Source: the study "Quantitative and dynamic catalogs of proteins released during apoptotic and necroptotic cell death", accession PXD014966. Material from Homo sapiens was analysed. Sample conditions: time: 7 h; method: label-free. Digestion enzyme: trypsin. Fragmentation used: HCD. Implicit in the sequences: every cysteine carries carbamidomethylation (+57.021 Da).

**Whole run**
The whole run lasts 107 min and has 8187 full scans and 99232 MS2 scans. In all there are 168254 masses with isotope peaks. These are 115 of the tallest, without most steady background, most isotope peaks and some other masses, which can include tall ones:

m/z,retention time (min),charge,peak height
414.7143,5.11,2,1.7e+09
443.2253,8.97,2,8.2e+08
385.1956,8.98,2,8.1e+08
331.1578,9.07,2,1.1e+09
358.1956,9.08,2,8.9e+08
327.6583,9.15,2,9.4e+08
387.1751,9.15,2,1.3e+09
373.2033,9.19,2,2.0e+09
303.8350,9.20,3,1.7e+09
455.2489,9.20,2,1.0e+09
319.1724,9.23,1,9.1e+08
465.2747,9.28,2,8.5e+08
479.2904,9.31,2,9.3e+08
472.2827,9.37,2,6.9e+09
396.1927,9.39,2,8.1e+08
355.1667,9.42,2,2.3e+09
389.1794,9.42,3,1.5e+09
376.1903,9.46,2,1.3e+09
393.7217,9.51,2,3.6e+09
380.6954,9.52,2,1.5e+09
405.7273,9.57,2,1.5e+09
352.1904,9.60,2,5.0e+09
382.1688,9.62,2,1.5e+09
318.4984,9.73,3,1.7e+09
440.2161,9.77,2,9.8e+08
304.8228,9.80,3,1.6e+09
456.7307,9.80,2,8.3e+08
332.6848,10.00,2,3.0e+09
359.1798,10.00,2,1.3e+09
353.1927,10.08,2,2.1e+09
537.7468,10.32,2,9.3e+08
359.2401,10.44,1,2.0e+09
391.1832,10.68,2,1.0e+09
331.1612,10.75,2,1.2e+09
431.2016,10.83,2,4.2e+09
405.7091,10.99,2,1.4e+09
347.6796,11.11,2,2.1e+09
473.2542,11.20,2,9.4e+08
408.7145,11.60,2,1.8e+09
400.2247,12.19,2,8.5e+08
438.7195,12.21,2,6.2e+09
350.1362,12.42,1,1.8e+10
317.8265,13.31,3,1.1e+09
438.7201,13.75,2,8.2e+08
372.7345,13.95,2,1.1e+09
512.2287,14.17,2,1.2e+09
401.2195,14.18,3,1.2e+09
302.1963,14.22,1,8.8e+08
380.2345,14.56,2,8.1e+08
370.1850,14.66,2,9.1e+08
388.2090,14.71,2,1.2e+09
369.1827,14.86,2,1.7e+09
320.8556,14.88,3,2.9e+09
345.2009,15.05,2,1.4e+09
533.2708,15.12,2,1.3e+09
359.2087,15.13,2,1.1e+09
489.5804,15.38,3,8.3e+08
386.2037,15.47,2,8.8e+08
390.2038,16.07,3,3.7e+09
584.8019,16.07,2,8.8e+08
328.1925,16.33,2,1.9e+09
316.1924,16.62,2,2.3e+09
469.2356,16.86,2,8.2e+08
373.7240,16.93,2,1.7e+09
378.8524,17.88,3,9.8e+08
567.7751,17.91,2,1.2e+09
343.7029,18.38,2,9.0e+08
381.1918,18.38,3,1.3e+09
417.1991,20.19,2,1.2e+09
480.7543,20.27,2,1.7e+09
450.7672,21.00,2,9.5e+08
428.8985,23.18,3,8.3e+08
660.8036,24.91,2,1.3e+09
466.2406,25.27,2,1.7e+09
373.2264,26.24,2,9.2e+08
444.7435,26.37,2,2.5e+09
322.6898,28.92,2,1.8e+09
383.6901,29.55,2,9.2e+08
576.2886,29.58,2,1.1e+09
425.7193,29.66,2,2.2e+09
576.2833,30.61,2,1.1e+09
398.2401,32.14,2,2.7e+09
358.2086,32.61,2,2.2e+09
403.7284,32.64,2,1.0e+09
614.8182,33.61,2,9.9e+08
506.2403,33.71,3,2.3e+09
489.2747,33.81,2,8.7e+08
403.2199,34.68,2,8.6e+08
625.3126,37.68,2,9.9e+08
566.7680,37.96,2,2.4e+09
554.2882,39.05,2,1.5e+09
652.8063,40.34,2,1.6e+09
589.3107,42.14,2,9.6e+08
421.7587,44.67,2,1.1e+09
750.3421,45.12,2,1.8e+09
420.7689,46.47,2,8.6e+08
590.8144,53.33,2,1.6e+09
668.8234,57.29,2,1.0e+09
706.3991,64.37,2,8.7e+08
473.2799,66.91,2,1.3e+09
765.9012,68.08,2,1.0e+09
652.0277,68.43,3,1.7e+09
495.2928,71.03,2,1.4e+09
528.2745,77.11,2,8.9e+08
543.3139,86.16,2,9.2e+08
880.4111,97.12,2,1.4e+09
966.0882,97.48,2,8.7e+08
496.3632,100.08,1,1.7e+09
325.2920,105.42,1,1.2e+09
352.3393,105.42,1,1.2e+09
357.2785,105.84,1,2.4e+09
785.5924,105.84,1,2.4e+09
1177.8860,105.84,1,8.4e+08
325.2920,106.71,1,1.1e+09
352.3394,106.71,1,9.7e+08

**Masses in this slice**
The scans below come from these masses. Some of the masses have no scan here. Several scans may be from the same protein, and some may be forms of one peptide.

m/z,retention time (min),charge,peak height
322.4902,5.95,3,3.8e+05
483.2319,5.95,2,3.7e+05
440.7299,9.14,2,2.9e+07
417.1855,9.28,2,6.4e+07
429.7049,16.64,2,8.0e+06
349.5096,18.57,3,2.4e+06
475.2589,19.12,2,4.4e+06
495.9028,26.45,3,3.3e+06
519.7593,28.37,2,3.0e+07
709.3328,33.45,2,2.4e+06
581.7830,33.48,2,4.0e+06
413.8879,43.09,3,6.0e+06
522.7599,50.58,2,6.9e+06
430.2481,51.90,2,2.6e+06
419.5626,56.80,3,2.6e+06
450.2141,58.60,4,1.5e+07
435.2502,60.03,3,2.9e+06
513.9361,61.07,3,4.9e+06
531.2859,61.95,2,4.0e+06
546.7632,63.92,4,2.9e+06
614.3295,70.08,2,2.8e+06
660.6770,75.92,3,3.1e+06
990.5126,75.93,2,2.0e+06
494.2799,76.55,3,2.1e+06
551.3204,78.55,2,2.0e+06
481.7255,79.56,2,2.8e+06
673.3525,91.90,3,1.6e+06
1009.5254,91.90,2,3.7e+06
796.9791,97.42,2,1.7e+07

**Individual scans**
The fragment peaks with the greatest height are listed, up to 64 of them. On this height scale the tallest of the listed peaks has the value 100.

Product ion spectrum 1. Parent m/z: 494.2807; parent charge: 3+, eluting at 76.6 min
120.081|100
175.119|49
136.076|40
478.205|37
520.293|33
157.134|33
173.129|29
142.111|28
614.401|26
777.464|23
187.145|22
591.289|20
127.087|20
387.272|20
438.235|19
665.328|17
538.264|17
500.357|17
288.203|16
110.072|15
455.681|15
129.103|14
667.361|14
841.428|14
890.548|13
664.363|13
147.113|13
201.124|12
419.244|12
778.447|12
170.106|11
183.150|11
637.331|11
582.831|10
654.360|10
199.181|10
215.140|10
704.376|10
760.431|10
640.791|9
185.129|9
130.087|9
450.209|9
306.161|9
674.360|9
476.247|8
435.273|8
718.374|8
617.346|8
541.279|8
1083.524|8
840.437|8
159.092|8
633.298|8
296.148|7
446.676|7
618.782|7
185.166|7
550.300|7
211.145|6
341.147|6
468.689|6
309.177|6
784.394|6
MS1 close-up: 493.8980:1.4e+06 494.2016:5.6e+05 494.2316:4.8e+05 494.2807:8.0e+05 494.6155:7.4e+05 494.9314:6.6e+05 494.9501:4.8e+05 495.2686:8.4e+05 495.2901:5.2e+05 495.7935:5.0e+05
Peptide matches: {"PNEHILYNLVLR": "99%"}
Protein: FHF complex subunit HOOK interacting protein 2A (FHIP2A, Q5W0V3)
Identified fragments:
- immonium H, 110.07
- immonium Y, 136.08
- y1, 175.12
- y2, 288.20
- b5^2, 296.15
- b3, 341.15
- y3, 387.27
- a4, 450.21
- b4, 478.21
- y4, 500.36
- b5, 591.29
- y5, 614.40
- b6, 704.38
- y6-NH3, 760.43
- y6, 777.46
- y7, 890.55

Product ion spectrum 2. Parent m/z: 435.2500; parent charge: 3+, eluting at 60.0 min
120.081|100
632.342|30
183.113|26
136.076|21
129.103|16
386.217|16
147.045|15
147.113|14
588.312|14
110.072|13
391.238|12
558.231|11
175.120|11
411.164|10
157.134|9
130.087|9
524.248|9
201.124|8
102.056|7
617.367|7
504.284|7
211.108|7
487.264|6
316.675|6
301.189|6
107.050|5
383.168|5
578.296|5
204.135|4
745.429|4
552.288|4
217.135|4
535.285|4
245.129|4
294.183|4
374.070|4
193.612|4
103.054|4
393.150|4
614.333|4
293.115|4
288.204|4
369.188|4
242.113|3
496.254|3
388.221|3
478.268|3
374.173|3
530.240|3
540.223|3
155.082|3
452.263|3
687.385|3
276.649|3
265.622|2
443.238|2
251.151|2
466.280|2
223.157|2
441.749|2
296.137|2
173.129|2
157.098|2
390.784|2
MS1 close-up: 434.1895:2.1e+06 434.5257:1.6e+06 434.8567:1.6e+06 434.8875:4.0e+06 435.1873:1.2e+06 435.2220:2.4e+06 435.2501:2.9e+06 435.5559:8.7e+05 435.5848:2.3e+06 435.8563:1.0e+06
Peptide matches: {"KFDILVTTPNR": "99%"}
Protein: Probable ATP-dependent RNA helicase DDX52 (DDX52, Q9Y2R4)
Identified fragments:
- immonium F, 120.08
- y1, 175.12
- y3^2, 193.61
- y3-NH3, 369.19
- b3-NH3, 374.17
- y3, 386.22
- y4, 487.26
- b4, 504.28
- y5, 588.31
- b5, 617.37
- y6, 687.39

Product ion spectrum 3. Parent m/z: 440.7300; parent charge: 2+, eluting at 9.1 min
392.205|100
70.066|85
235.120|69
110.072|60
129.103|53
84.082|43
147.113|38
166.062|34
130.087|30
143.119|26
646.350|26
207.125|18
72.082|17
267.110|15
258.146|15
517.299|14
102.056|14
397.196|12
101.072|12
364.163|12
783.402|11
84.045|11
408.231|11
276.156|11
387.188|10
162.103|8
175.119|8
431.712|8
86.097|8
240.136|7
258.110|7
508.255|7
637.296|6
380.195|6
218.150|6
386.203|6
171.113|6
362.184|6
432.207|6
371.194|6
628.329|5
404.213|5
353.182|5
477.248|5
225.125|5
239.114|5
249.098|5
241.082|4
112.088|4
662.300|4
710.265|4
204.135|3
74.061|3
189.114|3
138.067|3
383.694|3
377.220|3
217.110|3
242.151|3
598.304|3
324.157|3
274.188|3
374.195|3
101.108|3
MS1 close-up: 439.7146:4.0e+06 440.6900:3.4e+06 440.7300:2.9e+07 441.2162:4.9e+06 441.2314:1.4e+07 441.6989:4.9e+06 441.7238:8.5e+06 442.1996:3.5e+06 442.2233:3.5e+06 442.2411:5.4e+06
Peptide matches: {"PHEIQEK": "99%"}
Protein: ADP-ribosylation factor 6 (ARF6, P62330)
Identified fragments:
- immonium P, 70.07
- immonium E-H2O, 84.05
- immonium K-NH3, 84.08
- immonium L/I, 86.10
- immonium Q, 101.07
- immonium K, 101.11
- immonium E, 102.06
- immonium H, 110.07
- y1-H2O, 129.10
- y1-NH3, 130.09
- y1, 147.11
- a2, 207.13
- b2-H2O, 217.11
- b2, 235.12
- internal-HE-CO, 239.11
- internal-IQ, 242.15
- internal-HE-H2O, 249.10
- internal-QE, 258.11
- y2-H2O, 258.15
- internal-HE, 267.11
- y2, 276.16
- internal-EIQ-H2O, 353.18
- internal-HEI-H2O, 362.18
- b3, 364.16
- internal-EIQ, 371.19
- internal-HEI, 380.20
- y6-NH3^2, 383.69
- y3-H2O, 386.20
- y3-NH3, 387.19
- y6^2, 392.21
- y3, 404.21
- b4, 477.25
- internal-HEIQ, 508.26
- y4, 517.30
- y5-H2O, 628.33
- y6, 783.40

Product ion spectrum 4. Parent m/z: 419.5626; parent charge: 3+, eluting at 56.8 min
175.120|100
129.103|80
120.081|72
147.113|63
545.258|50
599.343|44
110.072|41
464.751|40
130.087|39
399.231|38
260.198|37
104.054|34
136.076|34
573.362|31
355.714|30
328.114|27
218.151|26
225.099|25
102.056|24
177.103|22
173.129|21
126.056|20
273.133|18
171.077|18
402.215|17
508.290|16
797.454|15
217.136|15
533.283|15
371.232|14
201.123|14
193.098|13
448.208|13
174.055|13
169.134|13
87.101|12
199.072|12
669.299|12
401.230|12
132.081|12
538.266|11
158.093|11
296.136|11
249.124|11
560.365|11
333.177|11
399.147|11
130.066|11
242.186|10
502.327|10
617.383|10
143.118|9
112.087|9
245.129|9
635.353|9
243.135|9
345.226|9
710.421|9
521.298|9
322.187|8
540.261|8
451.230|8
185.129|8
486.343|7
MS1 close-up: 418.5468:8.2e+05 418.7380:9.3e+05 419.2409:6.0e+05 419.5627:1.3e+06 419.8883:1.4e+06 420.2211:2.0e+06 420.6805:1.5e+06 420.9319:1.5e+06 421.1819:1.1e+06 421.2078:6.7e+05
Peptide matches: {"KLELDIPDDAK": "99%"}
Protein: Disks large-associated protein 5 (DLGAP5, Q15398)
Identified fragments:
- immonium E, 102.06
- y1-H2O, 129.10
- y1-NH3, 130.09
- y1, 147.11
- y2-NH3, 201.12
- y2, 218.15
- b2, 242.19
- y5^2, 273.13
- internal-PDD, 328.11
- y3, 333.18
- b3, 371.23
- y4, 448.21
- y5, 545.26
- b5, 599.34

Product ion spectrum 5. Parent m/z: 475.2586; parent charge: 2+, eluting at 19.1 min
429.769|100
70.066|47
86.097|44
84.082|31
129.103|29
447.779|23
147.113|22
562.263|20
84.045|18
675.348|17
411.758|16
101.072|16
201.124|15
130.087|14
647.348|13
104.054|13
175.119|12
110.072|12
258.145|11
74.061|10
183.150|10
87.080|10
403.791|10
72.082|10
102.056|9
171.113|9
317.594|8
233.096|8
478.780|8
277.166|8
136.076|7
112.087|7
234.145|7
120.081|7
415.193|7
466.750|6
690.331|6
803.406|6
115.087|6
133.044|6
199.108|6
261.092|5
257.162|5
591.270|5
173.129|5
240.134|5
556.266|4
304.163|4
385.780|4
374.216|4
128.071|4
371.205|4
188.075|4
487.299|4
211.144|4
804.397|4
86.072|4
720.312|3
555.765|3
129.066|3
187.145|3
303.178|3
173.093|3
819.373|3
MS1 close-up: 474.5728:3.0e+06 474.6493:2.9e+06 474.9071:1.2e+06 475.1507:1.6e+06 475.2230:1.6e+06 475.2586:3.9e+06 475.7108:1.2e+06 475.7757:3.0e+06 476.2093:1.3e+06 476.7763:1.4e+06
Peptide matches: {"REEFIQK": "90%"}
Protein: Signal recognition particle receptor subunit alpha (SRPRA, P08240)
Identified fragments:
- immonium E-H2O, 84.05
- immonium K-NH3, 84.08
- immonium L/I, 86.10
- immonium Q, 101.07
- immonium E, 102.06
- immonium R-NH3, 112.09
- immonium F, 120.08
- y1-H2O, 129.10
- y1-NH3, 130.09
- y1, 147.11
- y2-H2O, 257.16
- y2-NH3, 258.15
- b3, 415.19
- precursor-NH3^2, 466.75
- b4, 562.26
- y5-NH3, 647.35
- b5, 675.35
- b6, 803.41

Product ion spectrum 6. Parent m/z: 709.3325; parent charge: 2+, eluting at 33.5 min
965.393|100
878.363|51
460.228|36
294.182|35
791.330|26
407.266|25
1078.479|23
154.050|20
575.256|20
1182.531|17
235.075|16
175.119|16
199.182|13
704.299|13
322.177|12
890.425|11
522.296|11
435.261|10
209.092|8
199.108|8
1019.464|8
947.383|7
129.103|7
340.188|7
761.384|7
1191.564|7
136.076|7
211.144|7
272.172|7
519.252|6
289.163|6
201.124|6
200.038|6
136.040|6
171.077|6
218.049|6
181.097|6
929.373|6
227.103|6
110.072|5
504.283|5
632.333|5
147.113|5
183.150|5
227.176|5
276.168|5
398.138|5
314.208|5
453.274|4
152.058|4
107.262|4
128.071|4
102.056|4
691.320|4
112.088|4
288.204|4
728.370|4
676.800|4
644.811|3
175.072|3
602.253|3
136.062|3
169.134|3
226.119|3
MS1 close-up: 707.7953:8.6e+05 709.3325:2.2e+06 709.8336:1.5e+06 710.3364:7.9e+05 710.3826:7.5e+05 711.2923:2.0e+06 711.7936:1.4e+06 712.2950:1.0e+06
Peptide matches: {"EPLLSSSEN[Deamidated]GNGGR": "98%"}
Protein: Rho guanine nucleotide exchange factor 1 (ARHGEF1, Q92888)
Identified fragments:
- a1, 102.06
- immonium R-NH3, 112.09
- internal-SS, 175.07
- y1, 175.12
- internal-PL-CO, 183.15
- a2, 199.11
- internal-LL-CO, 199.18
- internal-LS, 201.12
- b2-H2O, 209.09
- internal-PL, 211.14
- b2, 227.10
- internal-LL, 227.18
- y3, 289.16
- internal-LLS, 314.21
- b3-H2O, 322.18
- b3, 340.19
- b4-H2O, 435.26
- b4, 453.27
- y5, 460.23
- b5-H2O, 522.30
- y6, 575.26
- y13^2, 644.81
- y7, 704.30
- y8, 791.33
- y9, 878.36
- y10-H2O, 947.38
- y10, 965.39
- y11, 1078.48
- y12, 1191.56

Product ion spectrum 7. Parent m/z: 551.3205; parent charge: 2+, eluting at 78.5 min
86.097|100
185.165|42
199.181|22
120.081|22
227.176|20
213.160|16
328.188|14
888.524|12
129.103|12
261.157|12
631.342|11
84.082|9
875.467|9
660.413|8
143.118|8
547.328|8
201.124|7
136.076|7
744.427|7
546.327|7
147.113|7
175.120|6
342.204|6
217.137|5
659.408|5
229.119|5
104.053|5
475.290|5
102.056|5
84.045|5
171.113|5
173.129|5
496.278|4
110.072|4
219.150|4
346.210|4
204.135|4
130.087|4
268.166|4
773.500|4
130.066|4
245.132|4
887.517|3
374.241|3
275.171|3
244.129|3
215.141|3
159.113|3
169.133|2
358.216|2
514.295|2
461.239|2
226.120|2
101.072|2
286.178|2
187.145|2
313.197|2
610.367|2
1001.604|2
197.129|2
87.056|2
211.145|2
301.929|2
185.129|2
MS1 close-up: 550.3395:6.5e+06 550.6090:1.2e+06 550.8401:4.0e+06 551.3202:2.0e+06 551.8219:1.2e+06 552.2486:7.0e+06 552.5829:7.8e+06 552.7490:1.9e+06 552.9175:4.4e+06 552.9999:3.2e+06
Peptide matches: {"ILMLGLDAAGK": "99%"}
Protein: ADP-ribosylation factor 6 (ARF6, P62330)
Identified fragments:
- immonium K-NH3, 84.08
- immonium L/I, 86.10
- immonium M, 104.05
- y1-H2O, 129.10
- y1-NH3, 130.09
- y1, 147.11
- a2, 199.18
- y2, 204.14
- b2, 227.18
- y3, 275.17
- y4, 346.21
- b3, 358.22
- y5, 461.24
- y7, 631.34
- y8, 744.43
- y9, 875.47
Likely co-fragmented peptide: VLDIIATINK/2 at m/z 550.34, with b2 213.16, y2 261.16, b3 328.19, y3 374.24, y4 475.29, y5 546.33, y6 659.41, y8 887.52

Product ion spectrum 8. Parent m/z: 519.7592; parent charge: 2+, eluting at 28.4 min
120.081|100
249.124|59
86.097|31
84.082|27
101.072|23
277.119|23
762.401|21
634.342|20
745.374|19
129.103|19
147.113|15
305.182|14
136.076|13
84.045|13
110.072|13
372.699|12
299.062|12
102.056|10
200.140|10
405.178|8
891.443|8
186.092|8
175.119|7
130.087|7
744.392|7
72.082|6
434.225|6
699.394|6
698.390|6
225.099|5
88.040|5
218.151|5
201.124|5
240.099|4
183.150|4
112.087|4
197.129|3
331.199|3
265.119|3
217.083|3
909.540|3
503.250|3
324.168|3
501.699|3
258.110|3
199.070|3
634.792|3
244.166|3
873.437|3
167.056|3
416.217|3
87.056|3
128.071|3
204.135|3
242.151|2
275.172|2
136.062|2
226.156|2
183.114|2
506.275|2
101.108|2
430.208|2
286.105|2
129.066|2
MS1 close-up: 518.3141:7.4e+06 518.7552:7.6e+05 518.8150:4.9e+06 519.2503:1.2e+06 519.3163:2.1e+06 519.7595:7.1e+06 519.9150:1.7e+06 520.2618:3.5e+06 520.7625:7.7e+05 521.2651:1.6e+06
Peptide matches: {"FEQLSESAK": "99%"}
Protein: Sorting nexin-5 (SNX5, Q9Y5X3)
Identified fragments:
- immonium E-H2O, 84.05
- immonium K-NH3, 84.08
- immonium L/I, 86.10
- immonium Q, 101.07
- immonium K, 101.11
- immonium E, 102.06
- immonium F, 120.08
- y1-H2O, 129.10
- y1-NH3, 130.09
- y1, 147.11
- internal-SE-H2O, 199.07
- y2-H2O, 200.14
- y2-NH3, 201.12
- internal-SE, 217.08
- y2, 218.15
- internal-EQ-H2O, 240.10
- internal-QL, 242.15
- a2, 249.12
- internal-EQ, 258.11
- b2, 277.12
- y3, 305.18
- y7-H2O^2, 372.70
- b3, 405.18
- y4-H2O, 416.22
- y4, 434.23
- y5-H2O, 503.25
- y6, 634.34
- y7-H2O, 744.39
- y7-NH3, 745.37
- y7, 762.40
- y8-H2O, 873.44
- y8, 891.44

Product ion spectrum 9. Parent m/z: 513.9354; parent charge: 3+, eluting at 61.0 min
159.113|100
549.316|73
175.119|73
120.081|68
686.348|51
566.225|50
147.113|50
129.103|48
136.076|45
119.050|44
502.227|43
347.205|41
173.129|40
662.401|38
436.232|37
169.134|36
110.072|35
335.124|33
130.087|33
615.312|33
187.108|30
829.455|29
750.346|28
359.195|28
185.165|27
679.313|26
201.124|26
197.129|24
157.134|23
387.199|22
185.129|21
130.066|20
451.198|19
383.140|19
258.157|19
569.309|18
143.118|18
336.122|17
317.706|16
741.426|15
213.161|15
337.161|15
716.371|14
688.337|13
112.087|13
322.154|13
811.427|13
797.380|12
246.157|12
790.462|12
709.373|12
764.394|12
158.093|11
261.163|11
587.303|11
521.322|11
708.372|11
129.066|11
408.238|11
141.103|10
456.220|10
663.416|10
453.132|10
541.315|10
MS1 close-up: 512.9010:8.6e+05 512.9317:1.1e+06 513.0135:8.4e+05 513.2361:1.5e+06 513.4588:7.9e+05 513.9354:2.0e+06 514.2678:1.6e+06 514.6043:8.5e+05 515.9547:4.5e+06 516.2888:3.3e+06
Peptide matches: {"AAHGVLLQALDEM[Oxidation]R": "99%"}
Protein: Immunity-related GTPase family Q protein (IRGQ, Q8WZA9)
Identified fragments:
- immonium H, 110.07
- immonium R-NH3, 112.09
- y1-NH3, 158.09
- y1, 175.12
- y2-CH4SO, 258.16
- y2, 322.15
- b4, 337.16
- y3-CH4SO, 387.20
- a5, 408.24
- b5, 436.23
- y3, 451.20
- y4-CH4SO, 502.23
- a6, 521.32
- b6, 549.32
- y4, 566.23
- y5-CH4SO, 615.31
- b7, 662.40
- y5, 679.31
- y6-CH4SO, 686.35
- y6, 750.35
- b8, 790.46

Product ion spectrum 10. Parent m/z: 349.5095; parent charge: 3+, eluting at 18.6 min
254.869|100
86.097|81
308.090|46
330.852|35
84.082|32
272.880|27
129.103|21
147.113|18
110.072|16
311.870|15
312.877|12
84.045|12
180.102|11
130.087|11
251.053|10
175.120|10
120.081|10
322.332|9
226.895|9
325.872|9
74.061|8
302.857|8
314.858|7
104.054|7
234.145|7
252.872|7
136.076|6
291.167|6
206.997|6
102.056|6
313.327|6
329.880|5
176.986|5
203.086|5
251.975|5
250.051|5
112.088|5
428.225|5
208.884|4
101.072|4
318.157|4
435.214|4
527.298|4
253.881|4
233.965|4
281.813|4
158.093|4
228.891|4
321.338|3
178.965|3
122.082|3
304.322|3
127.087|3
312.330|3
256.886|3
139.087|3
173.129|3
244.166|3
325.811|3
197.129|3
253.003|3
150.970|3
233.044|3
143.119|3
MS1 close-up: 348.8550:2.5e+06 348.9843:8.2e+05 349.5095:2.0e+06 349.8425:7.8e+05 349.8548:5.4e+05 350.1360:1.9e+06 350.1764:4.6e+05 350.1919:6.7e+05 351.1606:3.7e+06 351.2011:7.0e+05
Peptide matches: {"IMM[Oxidation]QVHGSK": "85%", "IM[Oxidation]MQVHGSK": "15%"}
Protein: Mitochondrial adenyl nucleotide antiporter SLC25A24 (SLC25A24, Q6NUK1)
Identified fragments, assuming the first:
- y1^2, 74.06
- immonium Q-NH3, 84.05
- immonium K-NH3, 84.08
- immonium L/I, 86.10
- immonium Q, 101.07
- immonium M, 104.05
- immonium H, 110.07
- y1-H2O, 129.10
- y1-NH3, 130.09
- y1, 147.11
- y2, 234.15
- y3, 291.17
- y4, 428.23
- y5, 527.30

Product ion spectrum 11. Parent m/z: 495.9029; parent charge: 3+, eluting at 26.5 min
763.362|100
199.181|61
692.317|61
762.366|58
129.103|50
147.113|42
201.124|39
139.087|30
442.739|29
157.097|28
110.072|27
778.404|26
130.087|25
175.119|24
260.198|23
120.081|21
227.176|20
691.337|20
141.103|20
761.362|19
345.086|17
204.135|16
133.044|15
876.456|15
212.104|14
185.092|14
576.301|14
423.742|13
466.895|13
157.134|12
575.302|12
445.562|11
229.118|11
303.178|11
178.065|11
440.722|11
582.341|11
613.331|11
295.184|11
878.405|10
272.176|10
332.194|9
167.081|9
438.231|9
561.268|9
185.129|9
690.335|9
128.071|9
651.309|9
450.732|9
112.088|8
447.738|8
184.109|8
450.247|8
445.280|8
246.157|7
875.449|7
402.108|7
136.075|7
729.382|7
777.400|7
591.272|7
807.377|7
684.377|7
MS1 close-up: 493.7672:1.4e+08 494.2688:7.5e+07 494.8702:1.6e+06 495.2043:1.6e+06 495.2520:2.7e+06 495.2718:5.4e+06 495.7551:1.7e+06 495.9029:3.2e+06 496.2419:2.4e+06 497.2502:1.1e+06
Peptide matches: {"SPNCQGLM[Oxidation]HLQGK": "99%"}
Protein: WD repeat-containing protein 82 (WDR82, Q6UXN9)
Identified fragments:
- immonium H, 110.07
- y1-H2O, 129.10
- y1-NH3, 130.09
- immonium C(cam), 133.04
- y1, 147.11
- a2, 157.10
- b2-H2O, 167.08
- b2, 185.09
- y2, 204.14
- y3, 332.19
- y4, 445.28
- y8^2, 450.25
- y12^3, 466.90
- y5, 582.34
- y11^2, 651.31
- y6, 729.38

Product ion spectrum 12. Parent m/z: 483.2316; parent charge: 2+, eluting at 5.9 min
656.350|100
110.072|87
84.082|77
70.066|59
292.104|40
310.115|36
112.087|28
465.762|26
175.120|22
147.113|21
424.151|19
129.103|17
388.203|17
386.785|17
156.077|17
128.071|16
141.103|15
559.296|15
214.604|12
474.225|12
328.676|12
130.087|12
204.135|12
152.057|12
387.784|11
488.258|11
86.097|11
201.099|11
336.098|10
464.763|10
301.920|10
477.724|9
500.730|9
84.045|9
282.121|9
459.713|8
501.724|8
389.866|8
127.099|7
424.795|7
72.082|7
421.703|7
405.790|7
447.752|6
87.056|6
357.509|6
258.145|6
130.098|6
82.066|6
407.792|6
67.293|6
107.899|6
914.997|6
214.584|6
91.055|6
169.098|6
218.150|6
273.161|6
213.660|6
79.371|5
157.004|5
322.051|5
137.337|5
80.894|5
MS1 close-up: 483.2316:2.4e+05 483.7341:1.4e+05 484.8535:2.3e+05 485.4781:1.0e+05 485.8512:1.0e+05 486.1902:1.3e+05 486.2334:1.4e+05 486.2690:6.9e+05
Peptide matches: {"GDHPAAQNR": "95%"}
Protein: Protoporphyrinogen oxidase (PPOX, P50336)
Identified fragments:
- immonium P, 70.07
- immonium Q-NH3, 84.05
- immonium N, 87.06
- immonium H, 110.07
- immonium R-NH3, 112.09
- internal-PA-CO, 141.10
- internal-PA, 169.10
- y1, 175.12
- a3, 282.12
- b3-H2O, 292.10
- b3, 310.12
- y6^2, 328.68
- precursor-H2O^2, 474.23
- y4, 488.26
- y5, 559.30
- y6, 656.35

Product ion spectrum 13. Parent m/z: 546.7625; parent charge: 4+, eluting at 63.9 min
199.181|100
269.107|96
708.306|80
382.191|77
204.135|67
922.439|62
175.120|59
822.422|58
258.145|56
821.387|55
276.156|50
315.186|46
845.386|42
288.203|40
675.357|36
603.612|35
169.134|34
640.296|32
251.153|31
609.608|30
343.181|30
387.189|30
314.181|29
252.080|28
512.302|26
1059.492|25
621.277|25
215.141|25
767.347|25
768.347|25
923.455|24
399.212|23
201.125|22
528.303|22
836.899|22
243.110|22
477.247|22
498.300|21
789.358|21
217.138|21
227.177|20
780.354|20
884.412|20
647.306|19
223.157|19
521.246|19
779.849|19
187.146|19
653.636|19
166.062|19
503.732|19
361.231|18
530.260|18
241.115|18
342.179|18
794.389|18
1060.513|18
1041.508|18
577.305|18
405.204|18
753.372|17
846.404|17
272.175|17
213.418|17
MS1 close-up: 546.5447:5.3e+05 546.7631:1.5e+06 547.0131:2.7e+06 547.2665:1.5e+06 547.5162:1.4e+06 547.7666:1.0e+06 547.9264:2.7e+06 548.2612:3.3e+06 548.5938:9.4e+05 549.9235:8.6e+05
Peptide matches: {"LLMHLEEMQHTISTDEEK": "99%"}
Protein: Rho guanine nucleotide exchange factor 1 (ARHGEF1, Q92888)
Identified fragments:
- a2, 199.18
- b2, 227.18
- y2-H2O, 258.15
- y2, 276.16
- internal-LMH, 382.19
- y3-H2O, 387.19
- y3, 405.20
- y9-H2O^2, 521.25
- y9^2, 530.26
- y15^3, 609.61
- y5, 621.28
- y6, 708.31
- y13-H2O^2, 779.85
- y13-H2O^2 iso1, 780.35
- y7, 821.39
- y14^2, 845.39
- y8, 922.44
- y9, 1059.49

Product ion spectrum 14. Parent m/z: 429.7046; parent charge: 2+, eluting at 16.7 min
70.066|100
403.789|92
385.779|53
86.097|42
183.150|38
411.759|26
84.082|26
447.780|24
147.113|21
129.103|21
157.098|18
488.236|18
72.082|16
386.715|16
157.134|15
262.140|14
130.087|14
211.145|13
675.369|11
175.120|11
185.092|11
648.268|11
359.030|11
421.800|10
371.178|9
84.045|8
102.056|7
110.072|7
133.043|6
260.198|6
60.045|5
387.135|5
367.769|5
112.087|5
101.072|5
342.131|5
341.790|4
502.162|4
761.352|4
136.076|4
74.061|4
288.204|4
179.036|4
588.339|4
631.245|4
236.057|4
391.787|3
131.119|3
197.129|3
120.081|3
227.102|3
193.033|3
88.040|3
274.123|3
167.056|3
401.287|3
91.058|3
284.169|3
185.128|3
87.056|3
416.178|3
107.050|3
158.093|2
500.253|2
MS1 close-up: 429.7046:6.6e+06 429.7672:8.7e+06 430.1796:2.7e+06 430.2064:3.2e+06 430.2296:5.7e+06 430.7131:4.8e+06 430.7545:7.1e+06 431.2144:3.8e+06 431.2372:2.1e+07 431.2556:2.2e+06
Peptide matches: {"PLCPEDK": "98%"}
Protein: FHF complex subunit HOOK interacting protein 2A (FHIP2A, Q5W0V3)
Identified fragments:
- immonium P, 70.07
- immonium E-H2O, 84.05
- immonium K-NH3, 84.08
- immonium L/I, 86.10
- immonium D, 88.04
- immonium E, 102.06
- y1-H2O, 129.10
- y1-NH3, 130.09
- immonium C(cam), 133.04
- y1, 147.11
- a2, 183.15
- b2, 211.15
- y2, 262.14
- internal-PED, 342.13
- b3, 371.18
- internal-CPE, 387.14
- y4, 488.24
- internal-CPED, 502.16
- y5-NH3, 631.25
- y5, 648.27
- y6, 761.35

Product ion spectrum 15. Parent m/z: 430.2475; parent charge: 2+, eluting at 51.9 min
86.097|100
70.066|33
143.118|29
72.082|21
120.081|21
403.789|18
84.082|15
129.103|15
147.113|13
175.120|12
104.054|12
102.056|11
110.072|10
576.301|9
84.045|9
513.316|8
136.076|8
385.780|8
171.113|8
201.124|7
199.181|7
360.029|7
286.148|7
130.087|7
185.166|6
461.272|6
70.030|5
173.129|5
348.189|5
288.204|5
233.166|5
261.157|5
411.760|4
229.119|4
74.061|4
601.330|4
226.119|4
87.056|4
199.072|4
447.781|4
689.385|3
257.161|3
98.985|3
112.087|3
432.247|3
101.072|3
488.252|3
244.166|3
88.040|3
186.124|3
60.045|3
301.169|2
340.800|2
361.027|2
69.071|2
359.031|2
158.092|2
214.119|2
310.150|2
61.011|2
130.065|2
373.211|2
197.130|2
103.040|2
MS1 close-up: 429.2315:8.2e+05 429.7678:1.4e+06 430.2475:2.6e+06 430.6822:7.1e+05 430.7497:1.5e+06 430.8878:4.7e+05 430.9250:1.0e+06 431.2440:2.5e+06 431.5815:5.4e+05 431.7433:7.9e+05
Peptide matches: {"GLIDLSNK": "99%"}
Protein: Protein ELYS (AHCTF1, Q8WYP5)
Identified fragments:
- immonium S, 60.05
- immonium K-NH3, 84.08
- immonium L/I, 86.10
- immonium N, 87.06
- immonium D, 88.04
- y1-H2O, 129.10
- y1-NH3, 130.09
- a2, 143.12
- y1, 147.11
- b2, 171.11
- y2, 261.16
- y3, 348.19
- y4, 461.27
- y5, 576.30
- y6, 689.39

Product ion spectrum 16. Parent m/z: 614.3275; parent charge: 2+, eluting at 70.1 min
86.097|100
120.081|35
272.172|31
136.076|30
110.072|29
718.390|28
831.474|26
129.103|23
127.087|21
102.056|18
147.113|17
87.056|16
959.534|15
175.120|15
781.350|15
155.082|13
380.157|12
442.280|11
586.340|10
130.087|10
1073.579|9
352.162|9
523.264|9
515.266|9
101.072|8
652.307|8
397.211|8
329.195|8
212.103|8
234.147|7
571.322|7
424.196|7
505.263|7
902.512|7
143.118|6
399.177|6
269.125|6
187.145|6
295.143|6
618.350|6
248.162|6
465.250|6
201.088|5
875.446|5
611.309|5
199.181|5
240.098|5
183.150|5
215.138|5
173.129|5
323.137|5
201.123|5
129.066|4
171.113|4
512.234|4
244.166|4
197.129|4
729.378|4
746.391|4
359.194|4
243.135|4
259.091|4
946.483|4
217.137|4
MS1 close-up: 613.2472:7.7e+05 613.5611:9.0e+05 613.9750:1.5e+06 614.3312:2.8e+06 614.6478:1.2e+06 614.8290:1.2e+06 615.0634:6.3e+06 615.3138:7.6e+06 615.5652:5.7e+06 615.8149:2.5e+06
Peptide matches: {"GPNGAIFELGPR": "99%"}
Protein: Protoporphyrinogen oxidase (PPOX, P50336)
Identified fragments:
- immonium L/I, 86.10
- immonium N, 87.06
- internal-GA-CO, 101.07
- immonium E, 102.06
- immonium F, 120.08
- a2, 127.09
- internal-GA, 129.07
- internal-LG-CO, 143.12
- b2, 155.08
- internal-LG, 171.11
- y1, 175.12
- internal-PN, 212.10
- internal-EL-CO, 215.14
- internal-EL, 243.14
- b3, 269.13
- y2, 272.17
- y3, 329.20
- b5-NH3, 380.16
- internal-ELGP, 397.21
- y4, 442.28
- y5, 571.32
- y6, 718.39
- y7, 831.47
- y8, 902.51
- y9, 959.53
- y10, 1073.58
Likely co-fragmented peptide: HSQAVEELAEQLEQTK/3 at m/z 613.97, with y1 147.11, y2 248.16, b4 424.20, y4 505.26, b5 523.26, y5 618.35, b6 652.31, b7 781.35, y7 875.45, y8 946.48

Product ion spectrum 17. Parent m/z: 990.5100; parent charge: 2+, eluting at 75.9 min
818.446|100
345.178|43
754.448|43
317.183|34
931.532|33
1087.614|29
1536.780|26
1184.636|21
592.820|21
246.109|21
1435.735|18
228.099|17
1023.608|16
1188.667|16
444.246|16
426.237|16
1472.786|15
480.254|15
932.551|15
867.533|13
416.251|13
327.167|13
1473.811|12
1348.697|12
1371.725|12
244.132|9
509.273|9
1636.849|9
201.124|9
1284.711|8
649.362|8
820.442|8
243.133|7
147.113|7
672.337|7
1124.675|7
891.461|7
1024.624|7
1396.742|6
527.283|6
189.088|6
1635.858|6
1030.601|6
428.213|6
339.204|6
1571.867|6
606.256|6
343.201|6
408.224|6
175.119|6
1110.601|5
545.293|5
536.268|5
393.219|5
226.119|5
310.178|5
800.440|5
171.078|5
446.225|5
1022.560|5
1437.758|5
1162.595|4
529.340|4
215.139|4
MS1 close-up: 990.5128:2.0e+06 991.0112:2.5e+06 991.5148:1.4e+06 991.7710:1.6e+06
Peptide matches: {"TSGVVTSCTGVLPQLSM[Oxidation]VK": "99%"}
Protein: DNA replication licensing factor MCM2 (MCM2, P49736)
Identified fragments:
- y1, 147.11
- b2-H2O, 171.08
- b2, 189.09
- internal-VT, 201.12
- internal-PQ, 226.12
- b3-H2O, 228.10
- internal-SGV, 244.13
- b3, 246.11
- a4, 317.18
- b4-H2O, 327.17
- internal-LPQ, 339.20
- internal-SGVV, 343.20
- b4, 345.18
- y3, 393.22
- a5, 416.25
- b5-H2O, 426.24
- b5, 444.25
- y4, 480.25
- b6-H2O, 527.28
- y5-CH4SO, 529.34
- b6, 545.29
- internal-PQLSM[Oxidation]V, 672.34
- y7-CH4SO, 754.45
- y7-H2O, 800.44
- y7, 818.45
- y8-CH4SO, 867.53
- y8, 931.53
- y9, 1030.60
- y10, 1087.61
- y11-CH4SO, 1124.68
- y11, 1188.67
- y12, 1348.70
- y13-CH4SO, 1371.73
- y13, 1435.74
- y14-CH4SO, 1472.79
- y14, 1536.78
- y15, 1635.86
- y15 iso1, 1636.85

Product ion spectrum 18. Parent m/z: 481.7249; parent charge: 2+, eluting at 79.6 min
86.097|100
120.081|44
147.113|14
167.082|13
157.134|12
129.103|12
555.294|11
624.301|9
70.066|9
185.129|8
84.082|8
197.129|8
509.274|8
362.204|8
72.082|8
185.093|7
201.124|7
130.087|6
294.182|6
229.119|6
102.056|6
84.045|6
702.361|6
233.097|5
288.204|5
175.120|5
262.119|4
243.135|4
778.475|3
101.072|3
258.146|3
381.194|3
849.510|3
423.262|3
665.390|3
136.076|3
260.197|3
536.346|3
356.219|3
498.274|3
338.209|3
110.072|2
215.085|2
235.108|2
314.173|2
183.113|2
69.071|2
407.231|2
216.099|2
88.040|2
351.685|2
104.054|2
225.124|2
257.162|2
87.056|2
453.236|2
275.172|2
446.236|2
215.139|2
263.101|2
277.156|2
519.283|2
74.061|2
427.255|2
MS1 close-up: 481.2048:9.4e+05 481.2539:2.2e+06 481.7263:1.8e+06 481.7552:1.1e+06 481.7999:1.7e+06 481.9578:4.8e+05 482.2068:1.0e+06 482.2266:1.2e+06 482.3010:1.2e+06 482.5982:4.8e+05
Peptide matches: {"EMFGGFFK": "99%"}
Protein: Sorting nexin-5 (SNX5, Q9Y5X3)
Identified fragments:
- immonium E-H2O, 84.05
- immonium K-NH3, 84.08
- a1, 102.06
- immonium M, 104.05
- immonium F, 120.08
- y1-H2O, 129.10
- y1-NH3, 130.09
- y1, 147.11
- a2, 233.10
- internal-FGG, 262.12
- y2-NH3, 277.16
- y2, 294.18
- y6^2, 351.69
- y4, 498.27
- y5, 555.29
- y6, 702.36
Likely co-fragmented peptide: IAIEIYLK/2 at m/z 481.80, with b2 185.13, y2 260.20, y3 423.26, b4 427.26, y4 536.35, y5 665.39, y6 778.48, y7 849.51

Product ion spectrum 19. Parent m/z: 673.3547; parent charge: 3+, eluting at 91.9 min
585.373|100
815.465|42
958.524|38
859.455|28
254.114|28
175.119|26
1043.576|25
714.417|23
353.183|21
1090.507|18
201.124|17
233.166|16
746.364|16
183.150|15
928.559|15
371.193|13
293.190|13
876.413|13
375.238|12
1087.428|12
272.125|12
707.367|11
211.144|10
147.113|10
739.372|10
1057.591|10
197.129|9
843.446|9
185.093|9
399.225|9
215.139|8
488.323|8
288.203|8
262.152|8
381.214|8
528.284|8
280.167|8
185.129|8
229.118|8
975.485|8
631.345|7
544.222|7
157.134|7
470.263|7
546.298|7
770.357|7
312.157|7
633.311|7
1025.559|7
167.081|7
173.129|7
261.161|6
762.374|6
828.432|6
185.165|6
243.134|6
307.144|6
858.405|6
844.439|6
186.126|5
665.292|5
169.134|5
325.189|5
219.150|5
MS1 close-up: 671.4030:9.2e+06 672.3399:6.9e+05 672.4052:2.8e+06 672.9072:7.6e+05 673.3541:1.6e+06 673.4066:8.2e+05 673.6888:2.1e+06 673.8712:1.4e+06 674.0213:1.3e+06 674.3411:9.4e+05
Peptide matches: {"PSLTFSENVDLTEPIISR": "99%"}
Protein: DNA replication licensing factor MCM2 (MCM2, P49736)
Identified fragments:
- b2-H2O, 167.08
- internal-SL-CO, 173.13
- y1, 175.12
- internal-PI-CO, 183.15
- b2, 185.09
- internal-LT-H2O, 197.13
- internal-SL, 201.12
- internal-PI, 211.14
- internal-LT, 215.14
- internal-DL, 229.12
- y2, 262.15
- b3-H2O, 280.17
- y5^2, 293.19
- y3, 375.24
- b4-H2O, 381.21
- b4, 399.23
- y4, 488.32
- b5-H2O, 528.28
- b5, 546.30
- y5, 585.37
- y6, 714.42
- b7, 762.37
- y7, 815.47
- b8-H2O, 858.41
- b8, 876.41
- b9, 975.49
- y9-H2O, 1025.56
- y9, 1043.58
- b10, 1090.51

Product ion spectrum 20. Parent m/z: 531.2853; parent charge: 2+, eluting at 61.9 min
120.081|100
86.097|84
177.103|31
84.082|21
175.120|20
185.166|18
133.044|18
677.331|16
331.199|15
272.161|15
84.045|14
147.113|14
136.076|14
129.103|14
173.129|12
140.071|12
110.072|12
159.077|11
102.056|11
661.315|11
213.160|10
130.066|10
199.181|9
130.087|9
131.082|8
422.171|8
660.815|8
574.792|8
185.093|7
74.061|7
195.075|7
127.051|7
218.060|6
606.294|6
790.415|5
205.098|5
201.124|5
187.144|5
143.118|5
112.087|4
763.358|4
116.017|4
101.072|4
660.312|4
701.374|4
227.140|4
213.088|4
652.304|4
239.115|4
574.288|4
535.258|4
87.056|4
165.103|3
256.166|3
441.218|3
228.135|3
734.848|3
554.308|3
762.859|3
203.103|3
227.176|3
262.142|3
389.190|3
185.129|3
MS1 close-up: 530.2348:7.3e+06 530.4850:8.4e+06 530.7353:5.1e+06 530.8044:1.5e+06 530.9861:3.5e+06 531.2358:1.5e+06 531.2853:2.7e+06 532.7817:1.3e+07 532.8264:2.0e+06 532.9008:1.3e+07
Peptide matches: {"SALIAALCDK": "99%"}
Protein: Immunity-related GTPase family Q protein (IRGQ, Q8WZA9)
Identified fragments:
- immonium K-NH3, 84.08
- immonium L/I, 86.10
- y1-H2O, 129.10
- y1-NH3, 130.09
- a2, 131.08
- immonium C(cam), 133.04
- y1, 147.11
- b2, 159.08
- internal-IAA, 256.17
- y2, 262.14
- b3, 272.16
- y3, 422.17
- y4, 535.26
- y5, 606.29
- y6, 677.33
- y7, 790.42

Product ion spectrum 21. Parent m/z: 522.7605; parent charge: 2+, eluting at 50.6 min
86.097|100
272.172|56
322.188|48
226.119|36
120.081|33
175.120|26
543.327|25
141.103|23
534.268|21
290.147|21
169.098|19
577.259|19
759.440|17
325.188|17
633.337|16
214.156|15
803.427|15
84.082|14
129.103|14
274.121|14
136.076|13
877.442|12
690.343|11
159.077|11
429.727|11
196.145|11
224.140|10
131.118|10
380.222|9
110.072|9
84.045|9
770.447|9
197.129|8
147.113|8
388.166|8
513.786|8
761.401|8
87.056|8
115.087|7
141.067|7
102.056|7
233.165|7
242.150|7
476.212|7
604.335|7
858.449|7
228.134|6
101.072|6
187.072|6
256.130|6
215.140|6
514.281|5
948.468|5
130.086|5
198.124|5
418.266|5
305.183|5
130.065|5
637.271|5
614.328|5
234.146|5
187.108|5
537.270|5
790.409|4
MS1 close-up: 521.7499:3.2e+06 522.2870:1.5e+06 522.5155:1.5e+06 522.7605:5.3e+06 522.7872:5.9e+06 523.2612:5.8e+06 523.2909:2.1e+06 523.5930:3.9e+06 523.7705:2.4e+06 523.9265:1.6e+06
Peptide matches: {"GEPQVPDFR": "99%"}
Protein: Rho guanine nucleotide exchange factor 1 (ARHGEF1, Q92888)
Identified fragments:
- immonium E-H2O, 84.05
- immonium Q, 101.07
- immonium E, 102.06
- immonium F, 120.08
- a2, 159.08
- y1, 175.12
- b2, 187.07
- a3, 256.13
- y2, 322.19
- internal-PQV, 325.19
- y7^2, 429.73
- y4, 534.27
- internal-PQVPD, 537.27
- y5, 633.34
- y6, 761.40
- y7, 858.45
Likely co-fragmented peptide: QLLLTADDR/2 at m/z 522.79, with b2 242.15, y2 290.15, y4 476.21, y5 577.26, y6 690.34, y7 803.43

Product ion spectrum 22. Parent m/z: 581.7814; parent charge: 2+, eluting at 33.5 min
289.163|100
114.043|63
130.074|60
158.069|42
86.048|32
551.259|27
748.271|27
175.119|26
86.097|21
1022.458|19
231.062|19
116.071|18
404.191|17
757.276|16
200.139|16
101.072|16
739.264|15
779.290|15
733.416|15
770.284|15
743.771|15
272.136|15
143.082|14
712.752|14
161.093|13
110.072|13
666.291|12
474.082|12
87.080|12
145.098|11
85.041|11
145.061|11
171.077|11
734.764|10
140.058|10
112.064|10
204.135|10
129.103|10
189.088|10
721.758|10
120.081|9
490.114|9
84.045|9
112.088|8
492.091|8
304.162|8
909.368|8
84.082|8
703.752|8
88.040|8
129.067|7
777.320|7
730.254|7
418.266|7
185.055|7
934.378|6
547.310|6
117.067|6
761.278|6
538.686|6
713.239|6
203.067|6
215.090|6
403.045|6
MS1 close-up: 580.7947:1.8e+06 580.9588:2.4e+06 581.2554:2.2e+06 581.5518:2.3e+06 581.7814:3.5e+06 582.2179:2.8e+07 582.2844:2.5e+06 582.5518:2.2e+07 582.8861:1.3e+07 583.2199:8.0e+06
Peptide matches: {"DDAQSVETLGK": "80%"}
Protein: Protein ELYS (AHCTF1, Q8WYP5), if the peptide is right
Identified fragments:
- immonium E-H2O, 84.05
- immonium K-NH3, 84.08
- immonium L/I, 86.10
- a1, 88.04
- immonium Q, 101.07
- y1-H2O, 129.10
- a2, 203.07
- y2, 204.14
- b2, 231.06
- y4, 418.27
- y5, 547.31
- y7, 733.42

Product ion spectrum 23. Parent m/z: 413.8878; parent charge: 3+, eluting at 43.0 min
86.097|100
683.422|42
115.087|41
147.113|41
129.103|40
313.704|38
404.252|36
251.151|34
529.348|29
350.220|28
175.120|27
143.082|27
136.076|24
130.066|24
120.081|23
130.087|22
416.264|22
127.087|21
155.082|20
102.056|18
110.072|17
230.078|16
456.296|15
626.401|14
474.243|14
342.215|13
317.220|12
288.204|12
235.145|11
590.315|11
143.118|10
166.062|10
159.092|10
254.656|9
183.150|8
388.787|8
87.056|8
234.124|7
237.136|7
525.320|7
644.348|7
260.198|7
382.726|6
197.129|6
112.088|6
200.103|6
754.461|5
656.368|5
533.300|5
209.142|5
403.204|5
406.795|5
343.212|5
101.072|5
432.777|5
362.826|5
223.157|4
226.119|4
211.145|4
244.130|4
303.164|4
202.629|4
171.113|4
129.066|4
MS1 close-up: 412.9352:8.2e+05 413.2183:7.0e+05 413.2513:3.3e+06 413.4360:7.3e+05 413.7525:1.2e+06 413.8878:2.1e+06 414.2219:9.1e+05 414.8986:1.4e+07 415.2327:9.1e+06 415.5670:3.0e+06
Peptide matches: {"IHVWNGESGIK": "99%"}
Protein: WD repeat-containing protein 82 (WDR82, Q6UXN9)
Identified fragments:
- immonium L/I, 86.10
- immonium N, 87.06
- immonium E, 102.06
- immonium H, 110.07
- y1-H2O, 129.10
- y1-NH3, 130.09
- y1, 147.11
- immonium W, 159.09
- y4^2, 202.63
- a2, 223.16
- b2, 251.15
- y2, 260.20
- y3, 317.22
- b3, 350.22
- y4, 404.25
- y5, 533.30
- y6, 590.32
Likely co-fragmented peptide: AAGPLQLR/2 at m/z 413.25, with b2 143.08, y1 175.12, b3 200.10, y2 288.20, y3 416.26, y4 529.35, y5 626.40, y6 683.42, y7 754.46

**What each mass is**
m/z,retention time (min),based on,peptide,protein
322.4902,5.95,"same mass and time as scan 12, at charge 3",GDHPAAQNR,PPOX
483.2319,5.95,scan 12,GDHPAAQNR,PPOX
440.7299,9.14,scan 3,PHEIQEK,ARF6
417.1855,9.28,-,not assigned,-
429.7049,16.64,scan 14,PLCPEDK,FHIP2A
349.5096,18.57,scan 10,IMM[Oxidation]QVHGSK (site uncertain),SLC25A24
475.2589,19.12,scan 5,REEFIQK,SRPRA
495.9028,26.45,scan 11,SPNCQGLM[Oxidation]HLQGK,WDR82
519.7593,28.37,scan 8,FEQLSESAK,SNX5
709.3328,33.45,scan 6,EPLLSSSEN[Deamidated]GNGGR,ARHGEF1
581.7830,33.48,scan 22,DDAQSVETLGK (uncertain),"AHCTF1, if the peptide is right"
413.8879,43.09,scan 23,IHVWNGESGIK,WDR82
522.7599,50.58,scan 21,GEPQVPDFR,ARHGEF1
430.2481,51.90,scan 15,GLIDLSNK,AHCTF1
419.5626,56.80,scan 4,KLELDIPDDAK,DLGAP5
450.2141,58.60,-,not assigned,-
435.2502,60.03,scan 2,KFDILVTTPNR,DDX52
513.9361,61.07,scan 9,AAHGVLLQALDEM[Oxidation]R,IRGQ
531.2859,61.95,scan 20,SALIAALCDK,IRGQ
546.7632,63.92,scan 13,LLMHLEEMQHTISTDEEK,ARHGEF1
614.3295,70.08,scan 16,GPNGAIFELGPR,PPOX
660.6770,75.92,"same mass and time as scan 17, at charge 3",TSGVVTSCTGVLPQLSM[Oxidation]VK,MCM2
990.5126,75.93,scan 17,TSGVVTSCTGVLPQLSM[Oxidation]VK,MCM2
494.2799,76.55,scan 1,PNEHILYNLVLR,FHIP2A
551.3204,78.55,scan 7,ILMLGLDAAGK,ARF6
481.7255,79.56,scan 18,EMFGGFFK,SNX5
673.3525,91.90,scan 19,PSLTFSENVDLTEPIISR,MCM2
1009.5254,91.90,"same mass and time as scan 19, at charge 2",PSLTFSENVDLTEPIISR,MCM2
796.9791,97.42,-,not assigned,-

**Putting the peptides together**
- Scans 1 and 14: 2 peptides of FHF complex subunit HOOK interacting protein 2A (FHIP2A, Q5W0V3). These scans cover residues 482-493 and 505-511 of its 765 residues.
- Scans 3 and 7: 2 peptides of ADP-ribosylation factor 6 (ARF6, P62330). These scans cover residues 16-26 and 132-138 of its 175 residues.
- Scans 6, 13 and 21: 3 peptides of Rho guanine nucleotide exchange factor 1 (ARHGEF1, Q92888). These scans cover residues 197-214, 277-285 and 782-795 of its 912 residues.
- Scans 8 and 18: 2 peptides of Sorting nexin-5 (SNX5, Q9Y5X3). These scans cover residues 181-188 and 350-358 of its 404 residues.
- Scans 9 and 20: 2 peptides of Immunity-related GTPase family Q protein (IRGQ, Q8WZA9). These scans cover residues 21-30 and 596-609 of its 623 residues.
- Scans 11 and 23: 2 peptides of WD repeat-containing protein 82 (WDR82, Q6UXN9). These scans cover residues 138-150 and 263-273 of its 313 residues.
- Scans 12 and 16: 2 peptides of Protoporphyrinogen oxidase (PPOX, P50336). These scans cover residues 48-59 and 89-97 of its 477 residues.
- Scans 17 and 19: 2 peptides of DNA replication licensing factor MCM2 (MCM2, P49736). These scans cover residues 308-326 and 639-656 of its 904 residues.